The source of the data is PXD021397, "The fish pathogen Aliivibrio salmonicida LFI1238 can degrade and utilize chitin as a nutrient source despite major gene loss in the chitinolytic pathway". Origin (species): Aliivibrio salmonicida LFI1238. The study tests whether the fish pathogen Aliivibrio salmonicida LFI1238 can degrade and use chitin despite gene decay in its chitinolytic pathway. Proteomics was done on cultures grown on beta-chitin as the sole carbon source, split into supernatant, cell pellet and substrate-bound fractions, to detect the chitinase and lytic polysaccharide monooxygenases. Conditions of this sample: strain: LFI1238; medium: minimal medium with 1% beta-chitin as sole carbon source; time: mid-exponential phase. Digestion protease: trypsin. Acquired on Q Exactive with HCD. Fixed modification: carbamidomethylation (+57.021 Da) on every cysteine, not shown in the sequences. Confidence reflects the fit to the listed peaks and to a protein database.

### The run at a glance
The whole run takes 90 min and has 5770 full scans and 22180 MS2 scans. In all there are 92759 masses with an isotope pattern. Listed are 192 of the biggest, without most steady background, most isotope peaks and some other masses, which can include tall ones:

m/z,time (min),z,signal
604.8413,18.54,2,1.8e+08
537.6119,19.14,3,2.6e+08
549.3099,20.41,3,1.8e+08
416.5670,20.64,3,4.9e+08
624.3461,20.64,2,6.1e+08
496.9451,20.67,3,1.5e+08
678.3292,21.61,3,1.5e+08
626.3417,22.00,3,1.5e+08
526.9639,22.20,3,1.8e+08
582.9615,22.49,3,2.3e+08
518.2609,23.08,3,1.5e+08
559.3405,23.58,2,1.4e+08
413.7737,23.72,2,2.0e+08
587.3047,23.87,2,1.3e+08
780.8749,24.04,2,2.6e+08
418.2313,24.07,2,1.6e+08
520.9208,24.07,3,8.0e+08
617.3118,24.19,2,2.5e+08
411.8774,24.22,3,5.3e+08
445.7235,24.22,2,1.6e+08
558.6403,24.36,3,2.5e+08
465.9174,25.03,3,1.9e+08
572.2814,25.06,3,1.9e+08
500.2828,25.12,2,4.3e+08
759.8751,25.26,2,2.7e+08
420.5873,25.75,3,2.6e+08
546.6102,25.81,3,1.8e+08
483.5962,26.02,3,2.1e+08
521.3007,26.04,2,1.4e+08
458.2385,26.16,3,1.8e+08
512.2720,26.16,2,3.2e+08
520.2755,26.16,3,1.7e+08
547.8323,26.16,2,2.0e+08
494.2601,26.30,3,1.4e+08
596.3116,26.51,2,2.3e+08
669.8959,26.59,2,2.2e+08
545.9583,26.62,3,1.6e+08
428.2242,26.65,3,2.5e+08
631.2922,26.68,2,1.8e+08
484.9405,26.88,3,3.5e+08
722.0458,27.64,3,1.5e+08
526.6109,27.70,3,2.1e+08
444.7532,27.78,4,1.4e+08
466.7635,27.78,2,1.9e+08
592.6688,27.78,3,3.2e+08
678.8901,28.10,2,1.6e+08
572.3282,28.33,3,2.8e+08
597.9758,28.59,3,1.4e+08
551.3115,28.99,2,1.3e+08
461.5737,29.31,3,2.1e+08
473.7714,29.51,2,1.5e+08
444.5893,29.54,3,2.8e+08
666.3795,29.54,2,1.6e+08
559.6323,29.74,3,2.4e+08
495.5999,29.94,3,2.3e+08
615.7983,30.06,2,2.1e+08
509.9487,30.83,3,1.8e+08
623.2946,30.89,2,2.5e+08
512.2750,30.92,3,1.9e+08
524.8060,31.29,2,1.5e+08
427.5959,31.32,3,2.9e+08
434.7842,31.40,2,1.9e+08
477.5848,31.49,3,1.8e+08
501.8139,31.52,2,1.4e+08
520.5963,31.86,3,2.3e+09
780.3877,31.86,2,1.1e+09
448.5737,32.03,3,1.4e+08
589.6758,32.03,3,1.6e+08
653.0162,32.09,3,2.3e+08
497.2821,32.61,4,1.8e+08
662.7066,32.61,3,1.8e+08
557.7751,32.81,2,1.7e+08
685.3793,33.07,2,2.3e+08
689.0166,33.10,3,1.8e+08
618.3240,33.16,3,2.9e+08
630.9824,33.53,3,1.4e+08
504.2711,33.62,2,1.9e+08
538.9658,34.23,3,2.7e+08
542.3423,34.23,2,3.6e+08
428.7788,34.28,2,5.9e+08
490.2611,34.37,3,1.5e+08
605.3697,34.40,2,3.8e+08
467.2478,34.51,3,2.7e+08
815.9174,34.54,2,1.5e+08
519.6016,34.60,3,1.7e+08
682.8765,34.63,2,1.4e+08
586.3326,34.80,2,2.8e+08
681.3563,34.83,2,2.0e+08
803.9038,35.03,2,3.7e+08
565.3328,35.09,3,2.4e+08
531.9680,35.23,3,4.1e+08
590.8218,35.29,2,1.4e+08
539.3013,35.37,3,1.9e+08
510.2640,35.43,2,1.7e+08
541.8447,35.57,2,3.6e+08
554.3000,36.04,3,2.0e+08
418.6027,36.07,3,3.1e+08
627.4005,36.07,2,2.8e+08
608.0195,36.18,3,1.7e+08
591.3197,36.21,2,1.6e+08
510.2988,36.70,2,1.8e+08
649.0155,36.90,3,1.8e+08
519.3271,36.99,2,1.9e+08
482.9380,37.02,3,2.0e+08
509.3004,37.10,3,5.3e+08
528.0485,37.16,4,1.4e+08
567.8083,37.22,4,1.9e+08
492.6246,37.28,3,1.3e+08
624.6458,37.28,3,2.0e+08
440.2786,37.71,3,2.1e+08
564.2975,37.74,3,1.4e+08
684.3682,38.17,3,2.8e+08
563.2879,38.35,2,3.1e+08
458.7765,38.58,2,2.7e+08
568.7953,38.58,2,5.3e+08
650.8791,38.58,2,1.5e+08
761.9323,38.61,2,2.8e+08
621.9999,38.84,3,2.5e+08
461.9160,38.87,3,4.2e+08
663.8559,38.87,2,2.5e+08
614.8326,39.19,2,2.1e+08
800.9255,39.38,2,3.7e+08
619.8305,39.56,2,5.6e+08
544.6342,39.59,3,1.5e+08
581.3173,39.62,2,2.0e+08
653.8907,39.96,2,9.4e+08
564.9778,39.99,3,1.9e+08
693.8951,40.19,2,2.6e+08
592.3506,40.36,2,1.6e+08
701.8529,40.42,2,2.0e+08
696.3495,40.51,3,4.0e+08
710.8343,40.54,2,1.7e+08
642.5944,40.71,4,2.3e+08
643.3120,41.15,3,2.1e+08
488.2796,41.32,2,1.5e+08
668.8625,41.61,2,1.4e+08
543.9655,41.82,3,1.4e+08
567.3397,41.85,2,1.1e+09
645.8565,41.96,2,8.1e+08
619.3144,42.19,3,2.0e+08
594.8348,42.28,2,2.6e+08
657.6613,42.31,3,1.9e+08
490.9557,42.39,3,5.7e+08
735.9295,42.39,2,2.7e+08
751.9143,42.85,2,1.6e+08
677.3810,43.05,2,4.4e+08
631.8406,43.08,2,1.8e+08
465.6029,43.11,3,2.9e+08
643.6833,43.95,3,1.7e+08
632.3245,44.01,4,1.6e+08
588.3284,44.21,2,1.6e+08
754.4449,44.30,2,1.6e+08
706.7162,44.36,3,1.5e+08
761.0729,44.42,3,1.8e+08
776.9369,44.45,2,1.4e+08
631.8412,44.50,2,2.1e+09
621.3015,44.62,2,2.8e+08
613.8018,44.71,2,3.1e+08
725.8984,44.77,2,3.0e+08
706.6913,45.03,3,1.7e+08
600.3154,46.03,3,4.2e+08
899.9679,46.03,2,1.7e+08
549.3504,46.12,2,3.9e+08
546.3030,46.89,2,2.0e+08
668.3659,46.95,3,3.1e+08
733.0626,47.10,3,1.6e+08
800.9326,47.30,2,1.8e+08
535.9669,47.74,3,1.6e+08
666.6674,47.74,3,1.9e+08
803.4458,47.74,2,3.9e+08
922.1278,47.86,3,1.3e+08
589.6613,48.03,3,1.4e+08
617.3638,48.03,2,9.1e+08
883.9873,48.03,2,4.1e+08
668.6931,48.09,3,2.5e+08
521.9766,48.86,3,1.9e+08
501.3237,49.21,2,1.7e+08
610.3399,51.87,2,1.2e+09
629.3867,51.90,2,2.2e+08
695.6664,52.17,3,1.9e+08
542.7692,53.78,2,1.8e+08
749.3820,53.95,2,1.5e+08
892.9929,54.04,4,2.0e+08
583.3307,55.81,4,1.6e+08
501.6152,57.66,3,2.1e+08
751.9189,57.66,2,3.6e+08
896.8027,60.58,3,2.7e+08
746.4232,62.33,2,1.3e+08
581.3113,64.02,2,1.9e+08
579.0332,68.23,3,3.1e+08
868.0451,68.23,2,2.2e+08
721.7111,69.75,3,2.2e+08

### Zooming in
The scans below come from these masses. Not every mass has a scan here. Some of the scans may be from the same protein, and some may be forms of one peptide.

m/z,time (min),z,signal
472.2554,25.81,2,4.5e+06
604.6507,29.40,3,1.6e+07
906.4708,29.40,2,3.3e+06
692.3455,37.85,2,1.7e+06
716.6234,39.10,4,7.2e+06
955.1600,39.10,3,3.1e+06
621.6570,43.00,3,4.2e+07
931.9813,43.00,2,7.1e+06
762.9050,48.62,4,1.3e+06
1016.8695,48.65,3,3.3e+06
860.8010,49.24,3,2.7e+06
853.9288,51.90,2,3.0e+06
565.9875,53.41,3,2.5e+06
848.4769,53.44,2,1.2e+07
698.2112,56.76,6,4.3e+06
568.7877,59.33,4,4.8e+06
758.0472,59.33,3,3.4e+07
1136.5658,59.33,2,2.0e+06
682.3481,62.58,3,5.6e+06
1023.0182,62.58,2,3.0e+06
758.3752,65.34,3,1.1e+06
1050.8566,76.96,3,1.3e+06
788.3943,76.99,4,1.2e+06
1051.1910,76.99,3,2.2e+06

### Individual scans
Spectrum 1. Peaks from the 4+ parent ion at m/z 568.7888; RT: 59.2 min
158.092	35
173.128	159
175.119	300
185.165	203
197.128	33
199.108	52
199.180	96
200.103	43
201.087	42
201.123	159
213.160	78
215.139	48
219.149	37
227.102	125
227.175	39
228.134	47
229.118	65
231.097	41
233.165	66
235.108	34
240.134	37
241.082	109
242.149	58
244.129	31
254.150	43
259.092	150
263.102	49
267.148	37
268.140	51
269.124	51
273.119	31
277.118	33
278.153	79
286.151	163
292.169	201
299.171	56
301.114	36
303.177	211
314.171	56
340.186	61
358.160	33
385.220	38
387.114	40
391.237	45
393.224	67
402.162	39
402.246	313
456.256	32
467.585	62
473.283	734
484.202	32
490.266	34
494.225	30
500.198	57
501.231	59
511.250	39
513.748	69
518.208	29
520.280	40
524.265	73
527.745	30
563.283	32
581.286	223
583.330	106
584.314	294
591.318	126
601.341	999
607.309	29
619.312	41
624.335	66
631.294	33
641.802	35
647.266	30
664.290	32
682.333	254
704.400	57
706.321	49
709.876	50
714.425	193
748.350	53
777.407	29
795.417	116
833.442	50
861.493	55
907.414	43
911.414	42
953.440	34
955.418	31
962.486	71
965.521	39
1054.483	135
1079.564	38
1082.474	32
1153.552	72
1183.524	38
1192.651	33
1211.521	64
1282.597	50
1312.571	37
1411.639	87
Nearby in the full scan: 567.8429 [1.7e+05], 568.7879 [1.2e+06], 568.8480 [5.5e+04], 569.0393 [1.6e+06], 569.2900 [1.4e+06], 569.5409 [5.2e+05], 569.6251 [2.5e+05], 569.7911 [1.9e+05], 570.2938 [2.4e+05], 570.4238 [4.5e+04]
Labelled peaks:
y(1)-NH3	158.092
a(2)	173.128
y(1)	175.119
internal QA	200.103
b(2)	201.123
internal VQ	228.134
internal VE	229.118
internal EE-CO	231.097
internal DF-CO	235.108
b(3)-H2O	240.134
internal EE-H2O	241.082
internal IQ	242.149
internal KD	244.129
internal EE	259.092
internal DF	263.102
internal TGN	273.119
internal EF	277.118
y(2)-NH3	286.151
internal QAV	299.171
internal GNE	301.114
y(2)	303.177
internal VEE	358.160
y(3)-NH3	385.220
internal TGNE	402.162
y(3)	402.246
y(4)-NH3	456.256
y(4)	473.283
b(5)-NH3	484.202
internal KDFV	490.266
b(5)	501.231
b(9)^2	527.745
y(5)-NH3	584.314
y(5)	601.341
b(11)^2	641.802
b(6)-NH3	647.266
b(6)	664.290
b(12)^2	706.321
y(6)	714.425
y(7)	861.493
b(8)	907.414
b(9)	1054.483
b(10)	1153.552
b(11)	1282.597
b(12)	1411.639
Putative peptide: VTGNEYKDFVEEFIQAVQR
Probability: 99%
Competing matches: none found

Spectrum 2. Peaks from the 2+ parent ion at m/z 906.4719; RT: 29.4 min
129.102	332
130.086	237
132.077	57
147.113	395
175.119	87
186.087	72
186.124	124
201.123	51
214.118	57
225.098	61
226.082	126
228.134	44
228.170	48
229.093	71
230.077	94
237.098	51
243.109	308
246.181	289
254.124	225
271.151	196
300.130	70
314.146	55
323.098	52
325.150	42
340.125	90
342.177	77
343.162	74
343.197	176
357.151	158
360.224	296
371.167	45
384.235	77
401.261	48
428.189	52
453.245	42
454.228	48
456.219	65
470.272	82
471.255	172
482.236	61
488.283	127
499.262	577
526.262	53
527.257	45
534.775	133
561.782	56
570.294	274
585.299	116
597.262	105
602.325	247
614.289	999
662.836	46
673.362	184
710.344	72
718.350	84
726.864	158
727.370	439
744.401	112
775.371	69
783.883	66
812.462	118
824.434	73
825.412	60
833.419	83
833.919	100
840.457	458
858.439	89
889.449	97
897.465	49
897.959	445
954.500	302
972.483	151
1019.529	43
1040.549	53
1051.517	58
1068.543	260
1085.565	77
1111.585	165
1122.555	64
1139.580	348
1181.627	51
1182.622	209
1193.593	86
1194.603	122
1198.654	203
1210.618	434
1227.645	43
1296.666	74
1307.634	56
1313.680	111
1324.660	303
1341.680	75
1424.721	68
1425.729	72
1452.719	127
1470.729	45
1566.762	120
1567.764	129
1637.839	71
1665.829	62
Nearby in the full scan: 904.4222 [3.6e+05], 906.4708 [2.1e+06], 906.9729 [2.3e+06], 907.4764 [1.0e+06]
Labelled peaks:
y(1)-H2O	129.102
y(1)-NH3	130.086
y(1)	147.113
internal NA	186.087
internal NV-CO	186.124
internal NV	214.118
internal LN	228.134
y(2)-H2O	228.170
internal NN	229.093
internal NQ	243.109
y(2)	246.181
b(2)-NH3	254.124
b(2)	271.151
internal NNA	300.130
internal ANQ	314.146
internal LNN	342.177
y(3)-NH3	343.197
internal NQN	357.151
y(3)	360.224
internal NNAA	371.167
b(3)	384.235
internal ANQN	428.189
internal NQNV	456.219
y(4)-H2O	470.272
y(4)-NH3	471.255
b(4)-NH3	482.236
y(4)	488.283
b(4)	499.262
b(9)-NH3^2	526.262
b(9)^2	534.775
b(10)-NH3^2	561.782
b(10)^2	570.294
y(5)-NH3	585.299
b(5)-NH3	597.262
y(5)	602.325
b(5)	614.289
b(12)^2	662.836
y(6)	673.362
b(6)-NH3	710.344
b(13)-NH3^2	718.350
b(13)^2	726.864
b(6)	727.370
y(7)	744.401
b(14)-NH3^2	775.371
b(14)^2	783.883
a(7)	812.462
b(15)^2	833.419
b(15)^2 isotope	833.919
b(7)	840.457
y(8)	858.439
precursor-H2O^2	897.465
precursor-NH3^2	897.959
b(8)	954.500
y(9)	972.483
a(9)	1040.549
b(9)-NH3	1051.517
b(9)	1068.543
y(10)	1085.565
a(10)	1111.585
b(10)-NH3	1122.555
b(10)	1139.580
y(11)-NH3	1181.627
a(11)	1182.622
b(11)-NH3	1193.593
b(11)-NH3 isotope	1194.603
y(11)	1198.654
b(11)	1210.618
a(12)	1296.666
b(12)-NH3	1307.634
y(12)	1313.680
b(12)	1324.660
a(13)	1424.721
a(13) isotope	1425.729
b(13)	1452.719
b(14)	1566.762
b(14) isotope	1567.764
a(15)	1637.839
b(15)	1665.829
Putative peptide: NRIDDLLNNAANQNVK
Probability: 99%
Competing matches: none found

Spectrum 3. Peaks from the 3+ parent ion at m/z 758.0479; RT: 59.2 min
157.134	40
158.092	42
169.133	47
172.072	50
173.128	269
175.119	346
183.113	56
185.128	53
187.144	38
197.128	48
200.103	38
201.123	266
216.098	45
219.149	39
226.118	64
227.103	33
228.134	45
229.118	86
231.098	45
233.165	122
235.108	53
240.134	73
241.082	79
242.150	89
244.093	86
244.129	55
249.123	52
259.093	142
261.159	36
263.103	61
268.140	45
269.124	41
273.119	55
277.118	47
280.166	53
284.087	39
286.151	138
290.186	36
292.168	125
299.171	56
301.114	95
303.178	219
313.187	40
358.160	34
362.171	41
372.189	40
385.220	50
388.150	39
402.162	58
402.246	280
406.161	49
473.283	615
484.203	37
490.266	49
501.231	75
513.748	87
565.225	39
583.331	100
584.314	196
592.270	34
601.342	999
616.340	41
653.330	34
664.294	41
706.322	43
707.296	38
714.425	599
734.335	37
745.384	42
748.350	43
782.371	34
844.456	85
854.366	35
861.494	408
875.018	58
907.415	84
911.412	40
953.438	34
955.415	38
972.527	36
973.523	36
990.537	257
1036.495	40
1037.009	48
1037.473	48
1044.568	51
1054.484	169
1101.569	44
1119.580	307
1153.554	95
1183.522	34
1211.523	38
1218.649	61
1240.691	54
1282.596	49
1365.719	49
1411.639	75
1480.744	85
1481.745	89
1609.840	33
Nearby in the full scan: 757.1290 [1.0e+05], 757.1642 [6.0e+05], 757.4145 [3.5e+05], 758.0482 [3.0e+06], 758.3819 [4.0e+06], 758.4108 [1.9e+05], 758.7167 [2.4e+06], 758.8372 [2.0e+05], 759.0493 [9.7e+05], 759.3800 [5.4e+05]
The same neutral mass as scan 1, at another charge and at about the same time. Shared peaks include scan 1's b(12)^2, y(1), y(2), y(3), y(4), y(5), y(6) and y(7).
Labelled peaks:
y(1)-NH3	158.092
internal GN	172.072
a(2)	173.128
y(1)	175.119
b(2)-H2O	183.113
internal QA	200.103
b(2)	201.123
internal NE-CO	216.098
internal VQ	228.134
internal VE	229.118
internal EE-CO	231.098
internal FI-CO	233.165
internal DF-CO	235.108
b(3)-H2O	240.134
internal EE-H2O	241.082
internal IQ	242.150
internal NE	244.093
internal KD	244.129
internal EF-CO	249.123
internal EE	259.093
internal FI	261.159
internal DF	263.103
internal TGN	273.119
internal EF	277.118
y(2)-NH3	286.151
internal YK	292.168
internal QAV	299.171
internal GNE	301.114
y(2)	303.178
internal IQA	313.187
internal VEE	358.160
internal DFV	362.171
b(4)	372.189
y(3)-NH3	385.220
internal EEF-H2O	388.150
internal TGNE	402.162
y(3)	402.246
internal EEF	406.161
y(4)	473.283
b(5)-NH3	484.203
internal KDFV	490.266
b(5)	501.231
y(5)-NH3	584.314
y(5)	601.342
b(6)	664.294
b(12)^2	706.322
y(6)	714.425
y(7)	861.494
b(8)	907.415
y(8)-H2O	972.527
y(8)-H2O isotope	973.523
y(8)	990.537
b(9)	1054.484
y(9)-H2O	1101.569
y(9)	1119.580
b(10)	1153.554
y(10)	1218.649
b(11)	1282.596
y(11)	1365.719
b(12)	1411.639
y(12)	1480.744
y(12) isotope	1481.745
Putative peptide: VTGNEYKDFVEEFIQAVQR
Probability: 99%
Competing matches: none found

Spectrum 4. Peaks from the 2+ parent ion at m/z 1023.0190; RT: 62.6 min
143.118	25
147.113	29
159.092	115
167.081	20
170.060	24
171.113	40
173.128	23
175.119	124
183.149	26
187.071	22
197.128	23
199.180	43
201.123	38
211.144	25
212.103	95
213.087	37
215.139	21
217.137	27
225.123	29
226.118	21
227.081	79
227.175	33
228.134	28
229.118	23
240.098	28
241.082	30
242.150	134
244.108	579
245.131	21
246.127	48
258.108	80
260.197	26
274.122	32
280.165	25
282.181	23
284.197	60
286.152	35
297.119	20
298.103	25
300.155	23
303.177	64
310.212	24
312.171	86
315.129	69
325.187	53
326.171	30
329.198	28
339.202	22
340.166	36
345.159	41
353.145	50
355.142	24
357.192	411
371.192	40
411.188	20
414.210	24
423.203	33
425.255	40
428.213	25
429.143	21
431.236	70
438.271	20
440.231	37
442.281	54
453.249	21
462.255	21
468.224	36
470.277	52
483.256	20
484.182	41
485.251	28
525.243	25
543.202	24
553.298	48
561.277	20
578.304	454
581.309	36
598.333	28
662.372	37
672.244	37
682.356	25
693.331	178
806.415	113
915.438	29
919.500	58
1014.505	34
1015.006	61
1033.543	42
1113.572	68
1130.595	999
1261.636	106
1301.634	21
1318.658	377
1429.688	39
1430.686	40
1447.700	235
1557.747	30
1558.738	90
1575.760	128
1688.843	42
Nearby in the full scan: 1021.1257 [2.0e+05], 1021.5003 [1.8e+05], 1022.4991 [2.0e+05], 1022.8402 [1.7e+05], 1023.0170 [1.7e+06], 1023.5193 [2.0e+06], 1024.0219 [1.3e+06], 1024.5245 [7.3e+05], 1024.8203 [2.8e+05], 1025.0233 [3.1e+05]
Labelled peaks:
internal GL-CO	143.118
immonium W	159.092
internal GL	171.113
y(1)	175.119
internal EG	187.071
internal LL-CO	199.180
internal LD-CO	201.123
internal PN	212.103
internal LL	227.175
internal NL	228.134
internal LD	229.118
internal QE-H2O	240.098
internal LQ	242.150
b(2)	244.108
internal QE	258.108
internal GLL	284.197
y(2)-NH3	286.152
internal QEG-H2O	297.119
y(2)	303.177
internal QEG	315.129
internal PNL	325.187
a(3)	329.198
b(3)	357.192
internal LQE	371.192
y(3)-NH3	414.210
internal LQEG	428.213
y(3)	431.236
internal PNLL	438.271
a(4)	442.281
b(4)	470.277
internal PNLLD	553.298
y(4)-NH3	561.277
y(4)	578.304
b(5)-NH3	581.309
b(5)	598.333
y(5)	693.331
y(6)	806.415
b(8)	915.438
y(7)	919.500
precursor-NH3^2	1014.505
precursor-NH3^2 isotope	1015.006
y(8)	1033.543
y(9)-NH3	1113.572
y(9)	1130.595
y(10)	1261.636
y(11)-NH3	1301.634
y(11)	1318.658
y(12)-H2O	1429.688
y(12)-H2O isotope	1430.686
y(12)	1447.700
y(13)-H2O	1557.747
y(13)-NH3	1558.738
y(13)	1575.760
y(14)	1688.843
Putative peptide: WGLLQEGMPNLLDFQQR
Probability: 99%
Competing matches: none found

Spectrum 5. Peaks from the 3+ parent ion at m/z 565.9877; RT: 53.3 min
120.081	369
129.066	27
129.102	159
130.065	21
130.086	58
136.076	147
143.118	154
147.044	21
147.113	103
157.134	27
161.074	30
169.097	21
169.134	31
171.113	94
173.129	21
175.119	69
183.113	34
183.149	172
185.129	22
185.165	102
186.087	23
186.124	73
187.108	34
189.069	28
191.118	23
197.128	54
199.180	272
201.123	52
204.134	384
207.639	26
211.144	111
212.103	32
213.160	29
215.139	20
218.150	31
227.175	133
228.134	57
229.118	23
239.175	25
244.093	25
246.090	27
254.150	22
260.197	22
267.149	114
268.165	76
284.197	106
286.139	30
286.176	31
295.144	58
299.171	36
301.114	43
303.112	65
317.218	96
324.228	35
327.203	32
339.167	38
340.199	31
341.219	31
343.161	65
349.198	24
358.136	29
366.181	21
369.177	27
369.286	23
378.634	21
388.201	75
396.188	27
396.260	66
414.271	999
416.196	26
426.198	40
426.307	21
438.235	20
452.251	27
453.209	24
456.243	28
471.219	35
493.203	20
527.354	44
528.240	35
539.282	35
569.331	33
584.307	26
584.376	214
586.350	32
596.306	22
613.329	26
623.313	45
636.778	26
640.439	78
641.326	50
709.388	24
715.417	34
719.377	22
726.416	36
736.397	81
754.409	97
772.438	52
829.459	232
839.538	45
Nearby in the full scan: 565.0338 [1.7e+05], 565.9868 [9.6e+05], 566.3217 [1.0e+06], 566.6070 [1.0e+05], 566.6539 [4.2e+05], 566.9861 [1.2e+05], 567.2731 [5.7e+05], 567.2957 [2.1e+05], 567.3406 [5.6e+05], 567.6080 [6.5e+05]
Labelled peaks:
y(1)-H2O	129.102
y(1)-NH3	130.086
internal LG-CO	143.118
y(1)	147.113
internal GM-CO	161.074
internal LG	171.113
internal IP-CO	183.149
internal QG	186.087
y(2)-H2O	186.124
y(2)-NH3	187.108
internal GM	189.069
a(2)	199.180
y(2)	204.134
y(4)^2	207.639
internal IP	211.144
b(2)	227.175
internal GLG	228.134
internal DQ	244.093
internal GGM	246.090
internal GIP	268.165
b(3)	284.197
internal LGD	286.139
internal QGI	299.171
internal GDQ	301.114
internal GGMG	303.112
y(3)	317.218
internal IPI	324.228
internal LGLG	341.219
internal GLGD	343.161
internal GDQG	358.136
y(4)-H2O	396.260
y(4)	414.271
y(5)	527.354
b(6)	569.331
y(6)	584.376
y(7)	715.417
a(8)	726.416
b(8)-H2O	736.397
b(8)	754.409
y(8)	772.438
y(9)	829.459
Putative peptide: ILGLGDQGIGGMGIPIGK
Probability: 99%
Competing matches: none found

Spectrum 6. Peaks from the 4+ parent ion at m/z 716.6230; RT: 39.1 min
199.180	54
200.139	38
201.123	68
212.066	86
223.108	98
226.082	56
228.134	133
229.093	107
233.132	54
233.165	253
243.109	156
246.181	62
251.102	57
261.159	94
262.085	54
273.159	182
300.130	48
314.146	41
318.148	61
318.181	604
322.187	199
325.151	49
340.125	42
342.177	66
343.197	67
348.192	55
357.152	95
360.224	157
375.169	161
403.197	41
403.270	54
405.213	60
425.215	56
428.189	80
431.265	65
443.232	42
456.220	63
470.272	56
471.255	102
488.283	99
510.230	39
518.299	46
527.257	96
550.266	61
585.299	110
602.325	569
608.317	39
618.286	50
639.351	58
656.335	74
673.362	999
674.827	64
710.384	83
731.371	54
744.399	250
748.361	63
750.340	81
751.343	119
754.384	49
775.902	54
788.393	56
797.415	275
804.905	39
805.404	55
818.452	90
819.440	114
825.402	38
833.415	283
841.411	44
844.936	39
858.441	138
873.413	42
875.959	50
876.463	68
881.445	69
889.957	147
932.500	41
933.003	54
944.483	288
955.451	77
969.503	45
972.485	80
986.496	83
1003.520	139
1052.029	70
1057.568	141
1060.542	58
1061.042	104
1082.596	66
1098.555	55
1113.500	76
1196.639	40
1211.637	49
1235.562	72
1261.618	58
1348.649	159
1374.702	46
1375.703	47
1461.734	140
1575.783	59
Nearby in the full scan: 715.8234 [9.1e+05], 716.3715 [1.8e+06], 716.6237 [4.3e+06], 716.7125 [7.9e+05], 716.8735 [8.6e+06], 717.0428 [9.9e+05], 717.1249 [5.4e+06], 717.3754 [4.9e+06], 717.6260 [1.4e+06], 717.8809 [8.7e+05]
Compared with scan 2, this peptide measures about 1051.53 Da heavier. Shared peaks include that scan's y(2), y(3), y(4), y(5), y(6), y(7), y(8) and y(9). Moved by the same mass, divided by the ion's charge: that scan's b(9)^2 to 1060.542 (b(18)^2 here).
Labelled peaks:
internal LN-CO	200.139
internal IS	201.123
internal SY-CO	223.108
internal LN	228.134
internal NN	229.093
internal LF-CO	233.165
internal NQ	243.109
y(2)	246.181
internal SY	251.102
internal LF	261.159
internal NNA	300.130
internal ANQ	314.146
b(3)	318.181
internal LNN	342.177
y(3)-NH3	343.197
internal FIS	348.192
internal NQN	357.152
y(3)	360.224
a(4)	403.270
internal ANQN	428.189
b(4)	431.265
internal NQNV	456.220
y(4)-H2O	470.272
y(4)-NH3	471.255
y(4)	488.283
b(5)	518.299
y(5)-NH3	585.299
y(5)	602.325
y(6)-NH3	656.335
y(6)	673.362
y(7)	744.399
b(13)^2	775.902
b(14)^2	833.415
y(8)-NH3	841.411
y(8)	858.441
b(15)-NH3^2	881.445
b(15)^2	889.957
y(9)-NH3	955.451
y(9)	972.485
b(17)^2	1003.520
b(18)-NH3^2	1052.029
b(18)^2	1060.542
b(18)^2 isotope	1061.042
Putative peptide: GLFISYENKNRIDDLLNNAANQNVK
Probability: 99%
Competing matches: none found

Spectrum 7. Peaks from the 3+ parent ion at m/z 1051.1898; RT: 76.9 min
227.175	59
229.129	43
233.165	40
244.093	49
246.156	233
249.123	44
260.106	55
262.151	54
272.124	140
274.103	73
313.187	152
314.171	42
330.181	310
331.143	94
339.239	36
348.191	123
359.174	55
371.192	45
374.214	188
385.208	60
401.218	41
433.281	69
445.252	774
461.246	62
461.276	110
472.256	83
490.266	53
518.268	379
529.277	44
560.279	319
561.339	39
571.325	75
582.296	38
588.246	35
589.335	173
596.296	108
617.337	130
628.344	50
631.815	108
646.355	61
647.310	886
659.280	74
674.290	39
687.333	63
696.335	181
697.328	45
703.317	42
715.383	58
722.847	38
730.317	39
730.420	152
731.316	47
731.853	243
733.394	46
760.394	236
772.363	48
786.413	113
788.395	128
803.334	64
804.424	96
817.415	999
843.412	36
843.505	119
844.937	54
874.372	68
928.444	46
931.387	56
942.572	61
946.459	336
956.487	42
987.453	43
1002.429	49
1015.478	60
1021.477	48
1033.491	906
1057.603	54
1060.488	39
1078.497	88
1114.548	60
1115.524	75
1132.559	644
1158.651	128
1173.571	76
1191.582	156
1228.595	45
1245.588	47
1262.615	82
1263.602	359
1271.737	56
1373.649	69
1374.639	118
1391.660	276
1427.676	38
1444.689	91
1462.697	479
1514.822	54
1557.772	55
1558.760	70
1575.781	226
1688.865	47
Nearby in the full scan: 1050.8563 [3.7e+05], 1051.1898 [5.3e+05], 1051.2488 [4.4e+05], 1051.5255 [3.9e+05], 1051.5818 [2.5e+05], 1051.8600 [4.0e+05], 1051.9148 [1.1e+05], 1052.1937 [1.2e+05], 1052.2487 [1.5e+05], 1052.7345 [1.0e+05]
Labelled peaks:
internal II	227.175
y(2)-NH3	229.129
y(2)	246.156
internal TF	249.123
internal QM	260.106
internal AEA	272.124
internal SEG	274.103
internal IAQ	313.187
internal IAE	314.171
b(3)-H2O	330.181
internal CGI	331.143
b(3)	348.191
internal QMV	359.174
internal GIAE	371.192
y(3)	374.214
internal IAEA	385.208
a(4)	433.281
y(4)	445.252
b(4)	461.276
y(5)	560.279
a(6)	561.339
b(6)-H2O	571.325
b(6)	589.335
b(7)-H2O	628.344
b(7)	646.355
y(6)	647.310
y(13)-H2O^2	687.333
y(13)^2	696.335
b(8)-H2O	715.383
y(14)-H2O^2	722.847
y(14)^2	731.853
b(8)	733.394
y(7)	760.394
b(9)-H2O	786.413
y(15)^2	788.395
b(9)	804.424
y(8)	817.415
y(16)^2	844.937
y(9)-H2O	928.444
y(9)	946.459
y(10)-H2O	1015.478
b(11)	1021.477
y(10)	1033.491
b(12)-H2O	1060.488
b(12)	1078.497
y(11)-H2O	1114.548
y(11)-NH3	1115.524
y(11)	1132.559
b(13)-H2O	1173.571
b(13)	1191.582
y(12)-H2O	1245.588
b(14)	1262.615
y(12)	1263.602
b(15)-H2O	1373.649
y(13)-NH3	1374.639
b(15)	1391.660
b(16)-H2O	1444.689
b(16)	1462.697
b(17)-H2O	1557.772
y(15)-NH3	1558.760
b(17)	1575.781
b(18)	1688.865
Putative peptide: VTFLGAGSAGCGIAEAIIAQMVSEGISDAQAR at M+1
Probability: 99%
Competing matches: none found

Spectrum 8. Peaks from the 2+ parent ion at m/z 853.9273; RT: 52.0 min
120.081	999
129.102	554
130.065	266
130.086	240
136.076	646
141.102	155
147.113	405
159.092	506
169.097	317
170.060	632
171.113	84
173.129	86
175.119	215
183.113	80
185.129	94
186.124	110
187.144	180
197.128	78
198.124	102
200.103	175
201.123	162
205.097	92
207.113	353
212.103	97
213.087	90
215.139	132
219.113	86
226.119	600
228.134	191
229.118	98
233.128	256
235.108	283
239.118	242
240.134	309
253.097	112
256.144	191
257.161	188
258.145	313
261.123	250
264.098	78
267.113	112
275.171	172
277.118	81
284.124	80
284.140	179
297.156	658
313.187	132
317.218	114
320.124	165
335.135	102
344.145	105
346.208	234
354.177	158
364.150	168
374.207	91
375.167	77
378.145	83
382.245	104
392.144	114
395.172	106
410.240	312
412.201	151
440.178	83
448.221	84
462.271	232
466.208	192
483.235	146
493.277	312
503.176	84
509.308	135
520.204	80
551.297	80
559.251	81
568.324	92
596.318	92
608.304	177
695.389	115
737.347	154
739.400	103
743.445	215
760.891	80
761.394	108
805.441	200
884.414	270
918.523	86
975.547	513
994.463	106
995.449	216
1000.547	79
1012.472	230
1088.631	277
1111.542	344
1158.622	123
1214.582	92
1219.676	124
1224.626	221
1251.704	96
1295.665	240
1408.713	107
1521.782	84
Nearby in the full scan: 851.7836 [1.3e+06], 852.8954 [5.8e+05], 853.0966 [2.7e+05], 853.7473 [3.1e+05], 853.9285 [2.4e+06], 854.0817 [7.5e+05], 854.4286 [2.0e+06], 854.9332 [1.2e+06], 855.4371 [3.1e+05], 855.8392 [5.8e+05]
Labelled peaks:
immonium F	120.081
y(1)-H2O	129.102
y(1)-NH3	130.086
y(1)	147.113
immonium W	159.092
a(2)	256.144
y(2)-H2O	257.161
y(2)-NH3	258.145
y(2)	275.171
b(2)	284.140
internal PQA	297.156
internal QAL	313.187
y(3)	346.208
internal FED	392.144
b(3)-NH3	395.172
internal PQAL	410.240
b(3)	412.201
b(4)-NH3	466.208
b(4)	483.235
y(4)	493.277
internal PQALV	509.308
internal QFED	520.204
a(5)	568.324
b(5)	596.318
y(5)	608.304
b(6)	695.389
y(6)	737.347
y(13)^2	760.891
y(13)^2 isotope	761.394
b(7)-H2O	805.441
y(7)	884.414
y(8)-H2O	994.463
y(8)-NH3	995.449
y(8)	1012.472
y(9)	1111.542
b(10)	1214.582
y(10)	1224.626
y(11)	1295.665
Putative peptide: WPQALVQFEDFAQK
Probability: 99%
Competing matches: none found

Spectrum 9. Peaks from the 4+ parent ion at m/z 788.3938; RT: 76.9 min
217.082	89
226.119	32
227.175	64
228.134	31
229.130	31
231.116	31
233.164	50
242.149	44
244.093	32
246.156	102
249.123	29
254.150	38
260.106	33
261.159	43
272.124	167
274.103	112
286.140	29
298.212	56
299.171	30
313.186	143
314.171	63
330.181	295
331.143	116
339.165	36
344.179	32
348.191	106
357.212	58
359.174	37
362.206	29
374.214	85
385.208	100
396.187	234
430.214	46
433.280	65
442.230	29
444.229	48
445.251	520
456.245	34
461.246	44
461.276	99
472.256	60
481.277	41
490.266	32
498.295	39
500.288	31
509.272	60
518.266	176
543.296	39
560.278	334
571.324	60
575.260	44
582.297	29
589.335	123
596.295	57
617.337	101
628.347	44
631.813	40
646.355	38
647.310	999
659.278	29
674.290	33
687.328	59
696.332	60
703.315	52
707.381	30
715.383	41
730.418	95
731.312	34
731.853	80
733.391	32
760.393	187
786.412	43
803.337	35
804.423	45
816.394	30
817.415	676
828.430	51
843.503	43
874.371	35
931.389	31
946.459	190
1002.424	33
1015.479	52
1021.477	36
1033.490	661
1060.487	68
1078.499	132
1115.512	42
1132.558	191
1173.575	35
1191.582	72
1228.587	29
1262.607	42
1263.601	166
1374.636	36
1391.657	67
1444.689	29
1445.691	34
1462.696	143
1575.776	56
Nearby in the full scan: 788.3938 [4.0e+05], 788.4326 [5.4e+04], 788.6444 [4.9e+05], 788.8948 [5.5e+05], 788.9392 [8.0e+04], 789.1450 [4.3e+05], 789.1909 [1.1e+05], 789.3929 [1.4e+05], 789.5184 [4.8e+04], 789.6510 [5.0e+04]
Labelled peaks:
internal SE	217.082
internal II	227.175
y(2)-NH3	229.130
internal MV	231.116
internal FL-CO	233.164
internal LGA	242.149
y(2)	246.156
internal TF	249.123
internal QM	260.106
internal FL	261.159
internal AEA	272.124
internal SEG	274.103
internal AII	298.212
internal LGAG	299.171
internal IAQ	313.186
internal IAE	314.171
b(3)-H2O	330.181
internal CGI	331.143
b(3)	348.191
internal QMV	359.174
internal TFL	362.206
y(3)	374.214
internal IAEA	385.208
internal AQMV	430.214
a(4)	433.280
internal IAQM	444.229
y(4)	445.251
b(4)	461.276
b(5)-H2O	500.288
y(5)	560.278
b(6)-H2O	571.324
b(6)	589.335
b(7)-H2O	628.347
b(7)	646.355
y(6)	647.310
y(13)-H2O^2	687.328
y(13)^2	696.332
b(8)-H2O	715.383
y(14)^2	731.853
b(8)	733.391
y(7)	760.393
b(9)-H2O	786.412
b(9)	804.423
y(8)	817.415
y(9)	946.459
y(10)-H2O	1015.479
b(11)	1021.477
y(10)	1033.490
b(12)-H2O	1060.487
b(12)	1078.499
y(11)	1132.558
b(13)-H2O	1173.575
b(13)	1191.582
y(12)	1263.601
y(13)-NH3	1374.636
b(15)	1391.657
b(16)-H2O	1444.689
b(16)-H2O isotope	1445.691
b(16)	1462.696
b(17)	1575.776
Putative peptide: VTFLGAGSAGCGIAEAIIAQMVSEGISDAQAR
Probability: 99%
Competing matches: none found

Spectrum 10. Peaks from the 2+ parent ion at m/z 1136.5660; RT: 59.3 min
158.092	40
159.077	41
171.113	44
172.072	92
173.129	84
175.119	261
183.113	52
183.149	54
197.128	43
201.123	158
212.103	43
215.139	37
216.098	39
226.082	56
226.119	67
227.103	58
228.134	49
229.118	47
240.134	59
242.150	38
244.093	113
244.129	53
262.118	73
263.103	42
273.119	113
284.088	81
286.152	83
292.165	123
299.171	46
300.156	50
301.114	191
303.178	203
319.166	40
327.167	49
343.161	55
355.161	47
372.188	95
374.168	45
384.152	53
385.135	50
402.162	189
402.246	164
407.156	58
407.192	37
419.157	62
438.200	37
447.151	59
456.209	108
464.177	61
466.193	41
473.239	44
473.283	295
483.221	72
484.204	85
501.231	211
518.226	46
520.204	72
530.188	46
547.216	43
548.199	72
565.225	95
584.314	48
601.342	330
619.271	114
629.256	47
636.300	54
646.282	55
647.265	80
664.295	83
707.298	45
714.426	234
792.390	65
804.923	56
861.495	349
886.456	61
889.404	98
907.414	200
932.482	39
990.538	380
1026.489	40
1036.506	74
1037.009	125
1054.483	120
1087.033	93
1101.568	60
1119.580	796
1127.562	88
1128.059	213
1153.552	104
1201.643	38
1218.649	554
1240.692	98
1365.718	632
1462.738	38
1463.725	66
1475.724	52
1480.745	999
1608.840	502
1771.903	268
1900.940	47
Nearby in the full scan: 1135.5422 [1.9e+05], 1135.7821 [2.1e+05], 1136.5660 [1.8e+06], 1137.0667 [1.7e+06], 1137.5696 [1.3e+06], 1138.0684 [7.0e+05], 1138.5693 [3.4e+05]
Same neutral mass as scan 3, at another charge and at about the same time. Shared peaks include that scan's y(5), y(6), y(7), y(8), y(9), y(10), y(11) and y(12).
Labelled peaks:
y(1)-NH3	158.092
internal TG	159.077
internal AV	171.113
internal GN	172.072
a(2)	173.129
y(1)	175.119
b(2)-H2O	183.113
b(2)	201.123
internal NE-CO	216.098
internal NE-H2O	226.082
internal VQ	228.134
internal VE	229.118
b(3)-H2O	240.134
internal IQ	242.150
internal NE	244.093
internal KD	244.129
internal DF	263.103
internal TGN	273.119
y(2)-NH3	286.152
internal YK	292.165
internal QAV	299.171
internal GNE	301.114
y(2)	303.178
b(4)-NH3	355.161
b(4)	372.188
internal TGNE	402.162
y(3)	402.246
internal NEY	407.156
internal YKD	407.192
internal GNEY	464.177
a(5)	473.239
y(4)	473.283
b(5)-H2O	483.221
b(5)-NH3	484.204
b(5)	501.231
y(5)-NH3	584.314
y(5)	601.342
a(6)	636.300
b(6)-H2O	646.282
b(6)-NH3	647.265
b(6)	664.295
y(6)	714.426
b(7)	792.390
y(13)^2	804.923
y(7)	861.495
y(14)^2	886.456
b(8)-H2O	889.404
b(8)	907.414
y(8)	990.538
a(9)	1026.489
y(17)^2	1036.506
y(17)^2 isotope	1037.009
b(9)	1054.483
y(18)^2	1087.033
y(9)-H2O	1101.568
y(9)	1119.580
precursor-H2O^2	1127.562
precursor-NH3^2	1128.059
b(10)	1153.552
y(10)	1218.649
y(11)	1365.718
y(12)-H2O	1462.738
y(12)-NH3	1463.725
y(12)	1480.745
y(13)	1608.840
y(14)	1771.903
y(15)	1900.940
Putative peptide: VTGNEYKDFVEEFIQAVQR
Probability: 99%
Competing matches: none found

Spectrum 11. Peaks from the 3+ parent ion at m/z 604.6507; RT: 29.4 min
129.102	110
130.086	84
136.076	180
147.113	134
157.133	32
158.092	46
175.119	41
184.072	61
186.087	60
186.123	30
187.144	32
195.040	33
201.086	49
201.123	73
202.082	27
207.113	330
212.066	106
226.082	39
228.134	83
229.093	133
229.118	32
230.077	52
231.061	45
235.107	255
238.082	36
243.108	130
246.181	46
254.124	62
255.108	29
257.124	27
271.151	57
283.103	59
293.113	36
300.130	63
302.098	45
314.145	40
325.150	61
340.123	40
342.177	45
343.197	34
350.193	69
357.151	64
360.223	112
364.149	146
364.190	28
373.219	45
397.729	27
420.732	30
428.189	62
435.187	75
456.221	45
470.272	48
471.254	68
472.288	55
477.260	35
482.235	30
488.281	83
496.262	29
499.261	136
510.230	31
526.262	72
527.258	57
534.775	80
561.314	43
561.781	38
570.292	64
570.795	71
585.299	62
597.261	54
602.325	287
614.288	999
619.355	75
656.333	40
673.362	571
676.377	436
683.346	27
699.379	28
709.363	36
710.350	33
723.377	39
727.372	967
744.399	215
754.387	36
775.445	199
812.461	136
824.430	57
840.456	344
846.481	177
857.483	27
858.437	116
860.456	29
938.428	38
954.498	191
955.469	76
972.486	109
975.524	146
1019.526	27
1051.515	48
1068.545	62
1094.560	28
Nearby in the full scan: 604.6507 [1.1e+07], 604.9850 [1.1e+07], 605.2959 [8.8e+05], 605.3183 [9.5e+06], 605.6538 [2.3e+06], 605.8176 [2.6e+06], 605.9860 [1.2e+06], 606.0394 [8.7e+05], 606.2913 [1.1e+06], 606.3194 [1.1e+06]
Same neutral mass as scan 2, in a different charge state and at about the same time. Shared peaks include that scan's y(2), y(3), y(4), y(5), y(6), y(7), y(8) and y(9).
Labelled peaks:
y(1)-H2O	129.102
y(1)-NH3	130.086
y(1)	147.113
internal NA-CO	158.092
internal NA	186.087
internal ID-CO	201.123
internal LN	228.134
internal NN	229.093
internal ID	229.118
internal DD	231.061
internal NQ	243.108
y(2)	246.181
b(2)-NH3	254.124
internal NAA	257.124
b(2)	271.151
internal NNA	300.130
internal ANQ	314.145
internal LNN	342.177
y(3)-NH3	343.197
internal NQN	357.151
y(3)	360.223
b(6)^2	364.190
b(7)^2	420.732
internal ANQN	428.189
internal NQNV	456.221
y(4)-H2O	470.272
y(4)-NH3	471.254
b(4)-NH3	482.235
y(4)	488.281
b(4)	499.261
b(9)-NH3^2	526.262
b(9)^2	534.775
b(10)-NH3^2	561.781
b(10)^2	570.292
b(10)^2 isotope	570.795
y(5)-NH3	585.299
b(5)-NH3	597.261
y(5)	602.325
b(5)	614.288
y(6)-NH3	656.333
y(6)	673.362
a(6)	699.379
b(6)-H2O	709.363
b(6)-NH3	710.350
b(6)	727.372
y(7)	744.399
a(7)	812.461
b(7)	840.456
y(8)	858.437
b(8)	954.498
y(9)	972.486
b(9)-NH3	1051.515
b(9)	1068.545
Putative peptide: NRIDDLLNNAANQNVK
Probability: 99%
Competing matches: none found

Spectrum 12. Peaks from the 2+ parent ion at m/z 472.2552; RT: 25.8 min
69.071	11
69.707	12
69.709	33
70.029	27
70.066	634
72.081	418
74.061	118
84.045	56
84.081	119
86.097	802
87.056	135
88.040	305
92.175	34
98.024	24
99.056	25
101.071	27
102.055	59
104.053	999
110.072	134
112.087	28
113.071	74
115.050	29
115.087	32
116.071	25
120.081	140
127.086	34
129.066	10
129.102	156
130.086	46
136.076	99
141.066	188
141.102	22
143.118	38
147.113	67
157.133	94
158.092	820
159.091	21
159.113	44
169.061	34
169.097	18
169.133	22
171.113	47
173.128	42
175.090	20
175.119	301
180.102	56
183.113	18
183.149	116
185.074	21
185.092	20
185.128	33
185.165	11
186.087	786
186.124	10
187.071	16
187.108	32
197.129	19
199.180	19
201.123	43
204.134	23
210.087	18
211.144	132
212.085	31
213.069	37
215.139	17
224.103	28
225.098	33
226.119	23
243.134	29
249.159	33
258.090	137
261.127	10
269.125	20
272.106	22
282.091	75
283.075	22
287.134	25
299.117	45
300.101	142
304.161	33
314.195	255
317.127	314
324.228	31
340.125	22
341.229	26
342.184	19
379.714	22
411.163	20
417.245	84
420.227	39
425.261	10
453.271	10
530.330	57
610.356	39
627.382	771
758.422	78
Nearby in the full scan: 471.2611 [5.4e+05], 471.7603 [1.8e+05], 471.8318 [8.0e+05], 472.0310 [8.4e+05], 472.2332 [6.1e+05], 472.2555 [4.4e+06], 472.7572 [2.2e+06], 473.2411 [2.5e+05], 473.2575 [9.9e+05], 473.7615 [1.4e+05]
Labelled peaks:
immonium P	70.066
immonium E-H2O	84.045
immonium L/I	86.097
a(1)	87.056
immonium E	102.055
immonium M	104.053
immonium R-NH3	112.087
a(2)	158.092
b(2)-NH3	169.061
y(1)	175.119
internal PL-CO	183.149
b(2)	186.087
internal PL	211.144
internal LE-CO	215.139
internal LE	243.134
y(2)-NH3	287.134
b(3)-H2O	299.117
b(3)-NH3	300.101
y(2)	304.161
y(5)^2	314.195
b(3)	317.127
internal PLL	324.228
internal MPL	342.184
y(6)^2	379.714
y(3)	417.245
internal PLLE	453.271
y(4)	530.330
y(5)-NH3	610.356
y(5)	627.382
y(6)	758.422
Putative peptide: NAMPLLER
Probability: 99%
Competing matches: none found

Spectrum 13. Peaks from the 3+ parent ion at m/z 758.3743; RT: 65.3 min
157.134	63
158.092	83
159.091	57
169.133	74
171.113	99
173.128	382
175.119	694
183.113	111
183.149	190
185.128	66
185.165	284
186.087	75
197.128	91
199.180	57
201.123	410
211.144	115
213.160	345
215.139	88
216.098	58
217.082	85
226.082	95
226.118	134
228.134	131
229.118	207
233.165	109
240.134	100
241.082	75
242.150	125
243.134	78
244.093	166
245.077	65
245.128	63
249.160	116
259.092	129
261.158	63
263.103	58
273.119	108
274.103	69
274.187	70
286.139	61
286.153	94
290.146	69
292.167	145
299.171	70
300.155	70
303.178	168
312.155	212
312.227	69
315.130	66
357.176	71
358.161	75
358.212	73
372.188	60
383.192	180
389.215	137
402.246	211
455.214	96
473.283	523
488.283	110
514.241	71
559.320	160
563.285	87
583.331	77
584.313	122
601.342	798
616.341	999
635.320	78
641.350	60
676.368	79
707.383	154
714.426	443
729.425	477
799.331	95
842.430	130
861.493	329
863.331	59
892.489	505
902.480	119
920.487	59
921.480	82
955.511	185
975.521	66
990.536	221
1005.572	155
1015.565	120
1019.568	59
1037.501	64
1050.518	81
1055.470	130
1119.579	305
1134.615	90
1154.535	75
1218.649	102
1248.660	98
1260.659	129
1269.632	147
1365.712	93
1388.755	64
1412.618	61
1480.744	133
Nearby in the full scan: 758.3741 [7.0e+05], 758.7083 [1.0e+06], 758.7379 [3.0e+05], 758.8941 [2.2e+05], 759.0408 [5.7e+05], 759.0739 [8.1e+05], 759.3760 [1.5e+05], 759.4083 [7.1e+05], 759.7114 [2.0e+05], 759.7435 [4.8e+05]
Relative to scan 1, this peptide measures about 0.97 Da heavier. The peaks in common include that scan's b(2), y(1), y(2), y(3), y(4), y(5), y(6) and y(7). Moved by the same mass: scan 1's b(9) to 1055.470, b(10) to 1154.535, b(12) to 1412.618.
Labelled peaks:
y(1)-NH3	158.092
a(2)	173.128
y(1)	175.119
b(2)-H2O	183.113
b(2)	201.123
b(3)-H2O	240.134
internal TGN[Deamidated]	274.103
y(2)-NH3	286.153
internal QAV	299.171
y(2)	303.178
internal VEE	358.161
y(3)	402.246
y(4)	473.283
y(5)-NH3	584.313
y(5)	601.342
y(6)	714.426
y(7)	861.493
y(8)	990.536
b(9)	1055.470
y(9)	1119.579
b(10)	1154.535
y(10)	1218.649
y(11)	1365.712
b(12)	1412.618
y(12)	1480.744
Putative peptide: VTGN[Deamidated]EYKDFVEEFIQAVQR
Probability: 70%
Competing matches: another sequence or form [30%]

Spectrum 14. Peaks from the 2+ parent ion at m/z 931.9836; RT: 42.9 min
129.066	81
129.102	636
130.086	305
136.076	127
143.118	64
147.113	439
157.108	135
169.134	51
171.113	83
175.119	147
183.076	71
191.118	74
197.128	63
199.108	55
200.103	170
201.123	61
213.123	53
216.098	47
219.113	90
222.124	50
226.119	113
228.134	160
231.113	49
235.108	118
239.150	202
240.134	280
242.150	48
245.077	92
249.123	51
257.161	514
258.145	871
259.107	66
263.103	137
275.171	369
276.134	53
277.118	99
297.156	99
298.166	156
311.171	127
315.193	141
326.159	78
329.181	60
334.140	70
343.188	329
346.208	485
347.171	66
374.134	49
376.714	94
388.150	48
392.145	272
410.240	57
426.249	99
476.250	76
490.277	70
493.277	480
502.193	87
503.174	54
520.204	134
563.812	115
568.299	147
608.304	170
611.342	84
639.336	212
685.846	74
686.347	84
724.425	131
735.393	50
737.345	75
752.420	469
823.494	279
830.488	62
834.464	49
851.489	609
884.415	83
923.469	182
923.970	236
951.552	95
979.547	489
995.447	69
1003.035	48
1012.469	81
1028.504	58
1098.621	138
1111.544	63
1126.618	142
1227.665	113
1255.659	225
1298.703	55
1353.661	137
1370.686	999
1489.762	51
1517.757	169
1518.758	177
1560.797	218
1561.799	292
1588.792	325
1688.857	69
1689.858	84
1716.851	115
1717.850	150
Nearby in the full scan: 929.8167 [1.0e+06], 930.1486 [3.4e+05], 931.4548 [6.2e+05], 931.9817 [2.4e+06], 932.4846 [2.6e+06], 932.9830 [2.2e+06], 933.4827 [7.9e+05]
Compared with scan 8, the neutral mass is about 156.11 Da heavier. Shared peaks include that scan's y(2), y(3), y(4), y(5), y(6), y(7), y(8) and y(9). Moved by the same mass: scan 8's b(4) to 639.336 (b(5) here), b(5) to 752.420 (b(6) here), b(6) to 851.489 (b(7) here), b(10) to 1370.686 (b(11) here).
Labelled peaks:
y(1)-H2O	129.102
y(1)-NH3	130.086
y(1)	147.113
internal FA-CO	191.118
internal QA	200.103
internal FA	219.113
internal PQ	226.119
internal VQ	228.134
internal DF-CO	235.108
internal ED	245.077
internal FE-CO	249.123
y(2)-H2O	257.161
y(2)-NH3	258.145
internal FE-H2O	259.107
internal DF	263.103
y(2)	275.171
internal QF	276.134
internal FE	277.118
internal PQA	297.156
a(2)	315.193
b(2)-NH3	326.159
y(3)-NH3	329.181
internal DFA	334.140
b(2)	343.188
y(3)	346.208
internal FAQ	347.171
internal FED-H2O	374.134
internal FED	392.145
internal PQAL	410.240
b(7)^2	426.249
y(4)-NH3	476.250
b(8)^2	490.277
y(4)	493.277
internal QFED	520.204
b(9)^2	563.812
b(4)	568.299
y(5)	608.304
a(5)	611.342
b(5)	639.336
b(11)^2	685.846
b(11)^2 isotope	686.347
a(6)	724.425
b(6)-NH3	735.393
y(6)	737.345
b(6)	752.420
a(7)	823.494
b(7)-NH3	834.464
b(7)	851.489
y(7)	884.415
precursor-NH3^2	923.469
precursor-NH3^2 isotope	923.970
a(8)	951.552
b(8)	979.547
y(8)-NH3	995.447
y(8)	1012.469
a(9)	1098.621
y(9)	1111.544
b(9)	1126.618
a(10)	1227.665
b(10)	1255.659
b(11)-NH3	1353.661
b(11)	1370.686
a(12)	1489.762
b(12)	1517.757
b(12) isotope	1518.758
a(13)	1560.797
a(13) isotope	1561.799
b(13)	1588.792
y(14)-H2O	1688.857
y(14)-H2O isotope	1689.858
b(14)	1716.851
b(14) isotope	1717.850
Putative peptide: RWPQALVQFEDFAQK
Probability: 99%
Competing matches: none found

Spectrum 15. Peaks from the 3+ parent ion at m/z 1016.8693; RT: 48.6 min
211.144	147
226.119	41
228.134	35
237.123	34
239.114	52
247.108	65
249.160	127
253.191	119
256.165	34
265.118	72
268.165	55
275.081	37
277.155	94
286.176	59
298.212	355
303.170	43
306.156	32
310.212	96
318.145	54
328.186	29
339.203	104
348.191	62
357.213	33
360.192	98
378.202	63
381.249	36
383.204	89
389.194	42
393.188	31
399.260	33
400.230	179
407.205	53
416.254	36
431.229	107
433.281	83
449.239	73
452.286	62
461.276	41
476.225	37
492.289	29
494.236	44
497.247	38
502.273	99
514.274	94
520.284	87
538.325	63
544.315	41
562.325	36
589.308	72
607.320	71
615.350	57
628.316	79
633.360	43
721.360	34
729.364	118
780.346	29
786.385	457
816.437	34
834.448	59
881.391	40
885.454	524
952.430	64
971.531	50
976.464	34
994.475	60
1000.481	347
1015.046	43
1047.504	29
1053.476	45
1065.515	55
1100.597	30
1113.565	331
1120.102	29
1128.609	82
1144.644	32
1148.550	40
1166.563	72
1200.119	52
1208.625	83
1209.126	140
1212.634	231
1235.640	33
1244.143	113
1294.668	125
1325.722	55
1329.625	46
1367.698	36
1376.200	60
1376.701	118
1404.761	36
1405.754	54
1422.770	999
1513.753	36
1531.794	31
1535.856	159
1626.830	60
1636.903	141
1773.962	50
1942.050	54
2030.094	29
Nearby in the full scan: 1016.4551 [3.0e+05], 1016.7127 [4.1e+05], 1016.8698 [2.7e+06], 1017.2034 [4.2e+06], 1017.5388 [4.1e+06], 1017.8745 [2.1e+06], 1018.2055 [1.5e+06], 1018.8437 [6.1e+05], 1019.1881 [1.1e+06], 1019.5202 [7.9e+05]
Labelled peaks:
internal LP	211.144
internal PQ	226.119
internal GGI	228.134
internal YT-CO	237.123
internal HT	239.114
internal YT-H2O	247.108
internal LY-CO	249.160
internal YT	265.118
internal CGG	275.081
internal LY	277.155
b(3)	298.212
internal PAH	306.156
internal PIV	310.212
internal VLD	328.186
internal ALY	348.191
internal LYT-H2O	360.192
internal LYT	378.202
y(3)-NH3	383.204
internal SPAH	393.188
y(3)	400.230
internal PAHT	407.205
a(4)	433.281
internal ALYT	449.239
b(4)	461.276
y(4)-NH3	497.247
y(4)	514.274
internal PAHTL	520.284
internal PIVLD	538.325
b(5)-H2O	544.315
b(5)	562.325
b(6)-H2O	615.350
y(5)	628.316
b(6)	633.360
y(6)	729.364
y(7)	786.385
y(8)	885.454
y(18)^2	971.531
y(9)	1000.481
y(19)^2	1015.046
y(10)	1113.565
y(22)-NH3^2	1120.102
y(22)^2	1128.609
y(23)-NH3^2	1200.119
y(23)^2	1208.625
y(23)^2 isotope	1209.126
y(11)	1212.634
y(24)-NH3^2	1235.640
y(24)^2	1244.143
y(25)^2	1294.668
y(12)	1325.722
y(26)^2	1376.200
y(26)^2 isotope	1376.701
y(13)-H2O	1404.761
y(13)-NH3	1405.754
y(13)	1422.770
b(15)	1513.753
y(14)	1535.856
b(16)	1626.830
y(15)	1636.903
y(16)	1773.962
y(18)	1942.050
Putative peptide: LALYTACGGISPAHTLPIVLDVGTNNPQR
Probability: 99%
Competing matches: none found

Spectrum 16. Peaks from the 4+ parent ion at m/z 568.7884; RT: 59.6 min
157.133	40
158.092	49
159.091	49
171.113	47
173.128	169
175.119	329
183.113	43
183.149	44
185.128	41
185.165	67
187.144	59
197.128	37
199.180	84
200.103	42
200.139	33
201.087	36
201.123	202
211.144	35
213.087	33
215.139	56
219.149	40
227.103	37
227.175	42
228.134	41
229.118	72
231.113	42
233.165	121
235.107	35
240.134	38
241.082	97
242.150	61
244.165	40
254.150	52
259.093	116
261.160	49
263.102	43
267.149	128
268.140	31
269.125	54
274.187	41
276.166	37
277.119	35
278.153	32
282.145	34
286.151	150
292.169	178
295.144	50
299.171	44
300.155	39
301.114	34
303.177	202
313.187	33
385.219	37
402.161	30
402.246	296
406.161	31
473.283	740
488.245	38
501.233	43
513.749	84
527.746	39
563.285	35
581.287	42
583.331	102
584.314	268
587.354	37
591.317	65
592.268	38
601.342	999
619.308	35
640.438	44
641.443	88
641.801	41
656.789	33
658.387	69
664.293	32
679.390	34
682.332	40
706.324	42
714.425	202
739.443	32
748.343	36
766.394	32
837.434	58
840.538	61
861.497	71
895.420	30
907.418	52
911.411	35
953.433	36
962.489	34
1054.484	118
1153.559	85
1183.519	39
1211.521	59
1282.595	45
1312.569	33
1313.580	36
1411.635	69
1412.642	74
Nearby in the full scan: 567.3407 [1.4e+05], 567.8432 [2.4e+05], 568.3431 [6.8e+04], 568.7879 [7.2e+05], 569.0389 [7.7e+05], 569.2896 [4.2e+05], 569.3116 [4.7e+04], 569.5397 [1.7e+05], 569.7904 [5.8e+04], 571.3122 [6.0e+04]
The same precursor as scan 1 and at about the same time. The peaks in common include scan 1's b(12)^2, y(1), y(2), y(3), y(4), y(5), y(6) and y(7).
Labelled peaks:
y(1)-NH3	158.092
internal AV	171.113
a(2)	173.128
y(1)	175.119
b(2)-H2O	183.113
internal QA	200.103
internal VQ-CO	200.139
b(2)	201.123
internal VQ	228.134
internal VE	229.118
internal FI-CO	233.165
internal DF-CO	235.107
b(3)-H2O	240.134
internal EE-H2O	241.082
internal IQ	242.150
internal EE	259.093
internal FI	261.160
internal DF	263.102
internal EF	277.119
y(2)-NH3	286.151
internal QAV	299.171
internal GNE	301.114
y(2)	303.177
internal IQA	313.187
y(3)-NH3	385.219
internal TGNE	402.161
y(3)	402.246
internal EEF	406.161
y(4)	473.283
b(5)	501.233
b(9)^2	527.746
y(5)-NH3	584.314
y(5)	601.342
b(11)^2	641.801
b(6)	664.293
b(12)^2	706.324
y(6)	714.425
y(7)	861.497
b(8)	907.418
b(9)	1054.484
b(10)	1153.559
b(11)	1282.595
b(12)	1411.635
b(12) isotope	1412.642
Putative peptide: VTGNEYKDFVEEFIQAVQR
Probability: 99%
Competing matches: none found

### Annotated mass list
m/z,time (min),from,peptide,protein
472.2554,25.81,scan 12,NAMPLLER,maeA
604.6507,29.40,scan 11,NRIDDLLNNAANQNVK,maeA
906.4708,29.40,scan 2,NRIDDLLNNAANQNVK,maeA
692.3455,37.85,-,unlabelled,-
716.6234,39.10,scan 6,GLFISYENKNRIDDLLNNAANQNVK,maeA
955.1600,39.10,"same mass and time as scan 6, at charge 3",GLFISYENKNRIDDLLNNAANQNVK,maeA
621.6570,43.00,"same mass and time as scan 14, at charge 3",RWPQALVQFEDFAQK,maeA
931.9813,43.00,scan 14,RWPQALVQFEDFAQK,maeA
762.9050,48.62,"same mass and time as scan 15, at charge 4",LALYTACGGISPAHTLPIVLDVGTNNPQR,maeA
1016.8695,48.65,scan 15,LALYTACGGISPAHTLPIVLDVGTNNPQR,maeA
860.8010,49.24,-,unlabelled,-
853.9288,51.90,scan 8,WPQALVQFEDFAQK,maeA
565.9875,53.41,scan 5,ILGLGDQGIGGMGIPIGK,maeA
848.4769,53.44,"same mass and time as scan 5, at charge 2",ILGLGDQGIGGMGIPIGK,maeA
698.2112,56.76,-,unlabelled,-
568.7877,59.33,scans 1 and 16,VTGNEYKDFVEEFIQAVQR,maeA
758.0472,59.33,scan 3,VTGNEYKDFVEEFIQAVQR,maeA
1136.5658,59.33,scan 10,VTGNEYKDFVEEFIQAVQR,maeA
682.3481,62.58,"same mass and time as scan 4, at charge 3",WGLLQEGMPNLLDFQQR,maeA
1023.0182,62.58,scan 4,WGLLQEGMPNLLDFQQR,maeA
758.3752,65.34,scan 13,VTGN[Deamidated]EYKDFVEEFIQAVQR (uncertain),"maeA, if the peptide is right"
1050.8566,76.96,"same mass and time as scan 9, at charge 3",VTFLGAGSAGCGIAEAIIAQMVSEGISDAQAR,maeA
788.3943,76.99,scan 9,VTFLGAGSAGCGIAEAIIAQMVSEGISDAQAR,maeA
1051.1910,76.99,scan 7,VTFLGAGSAGCGIAEAIIAQMVSEGISDAQAR at M+1,maeA

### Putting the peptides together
- Scans 1, 2, 3, 4, 5, 6, 7, 8, 9, 10, 11, 12, 14, 15 and 16: 10 peptides of NAD-dependent malic enzyme (maeA, B6EK11). These scans cover residues 121-145, 155-201, 215-256, 295-326 and 335-351 of its 562 residues. Scan 13 may belong here too.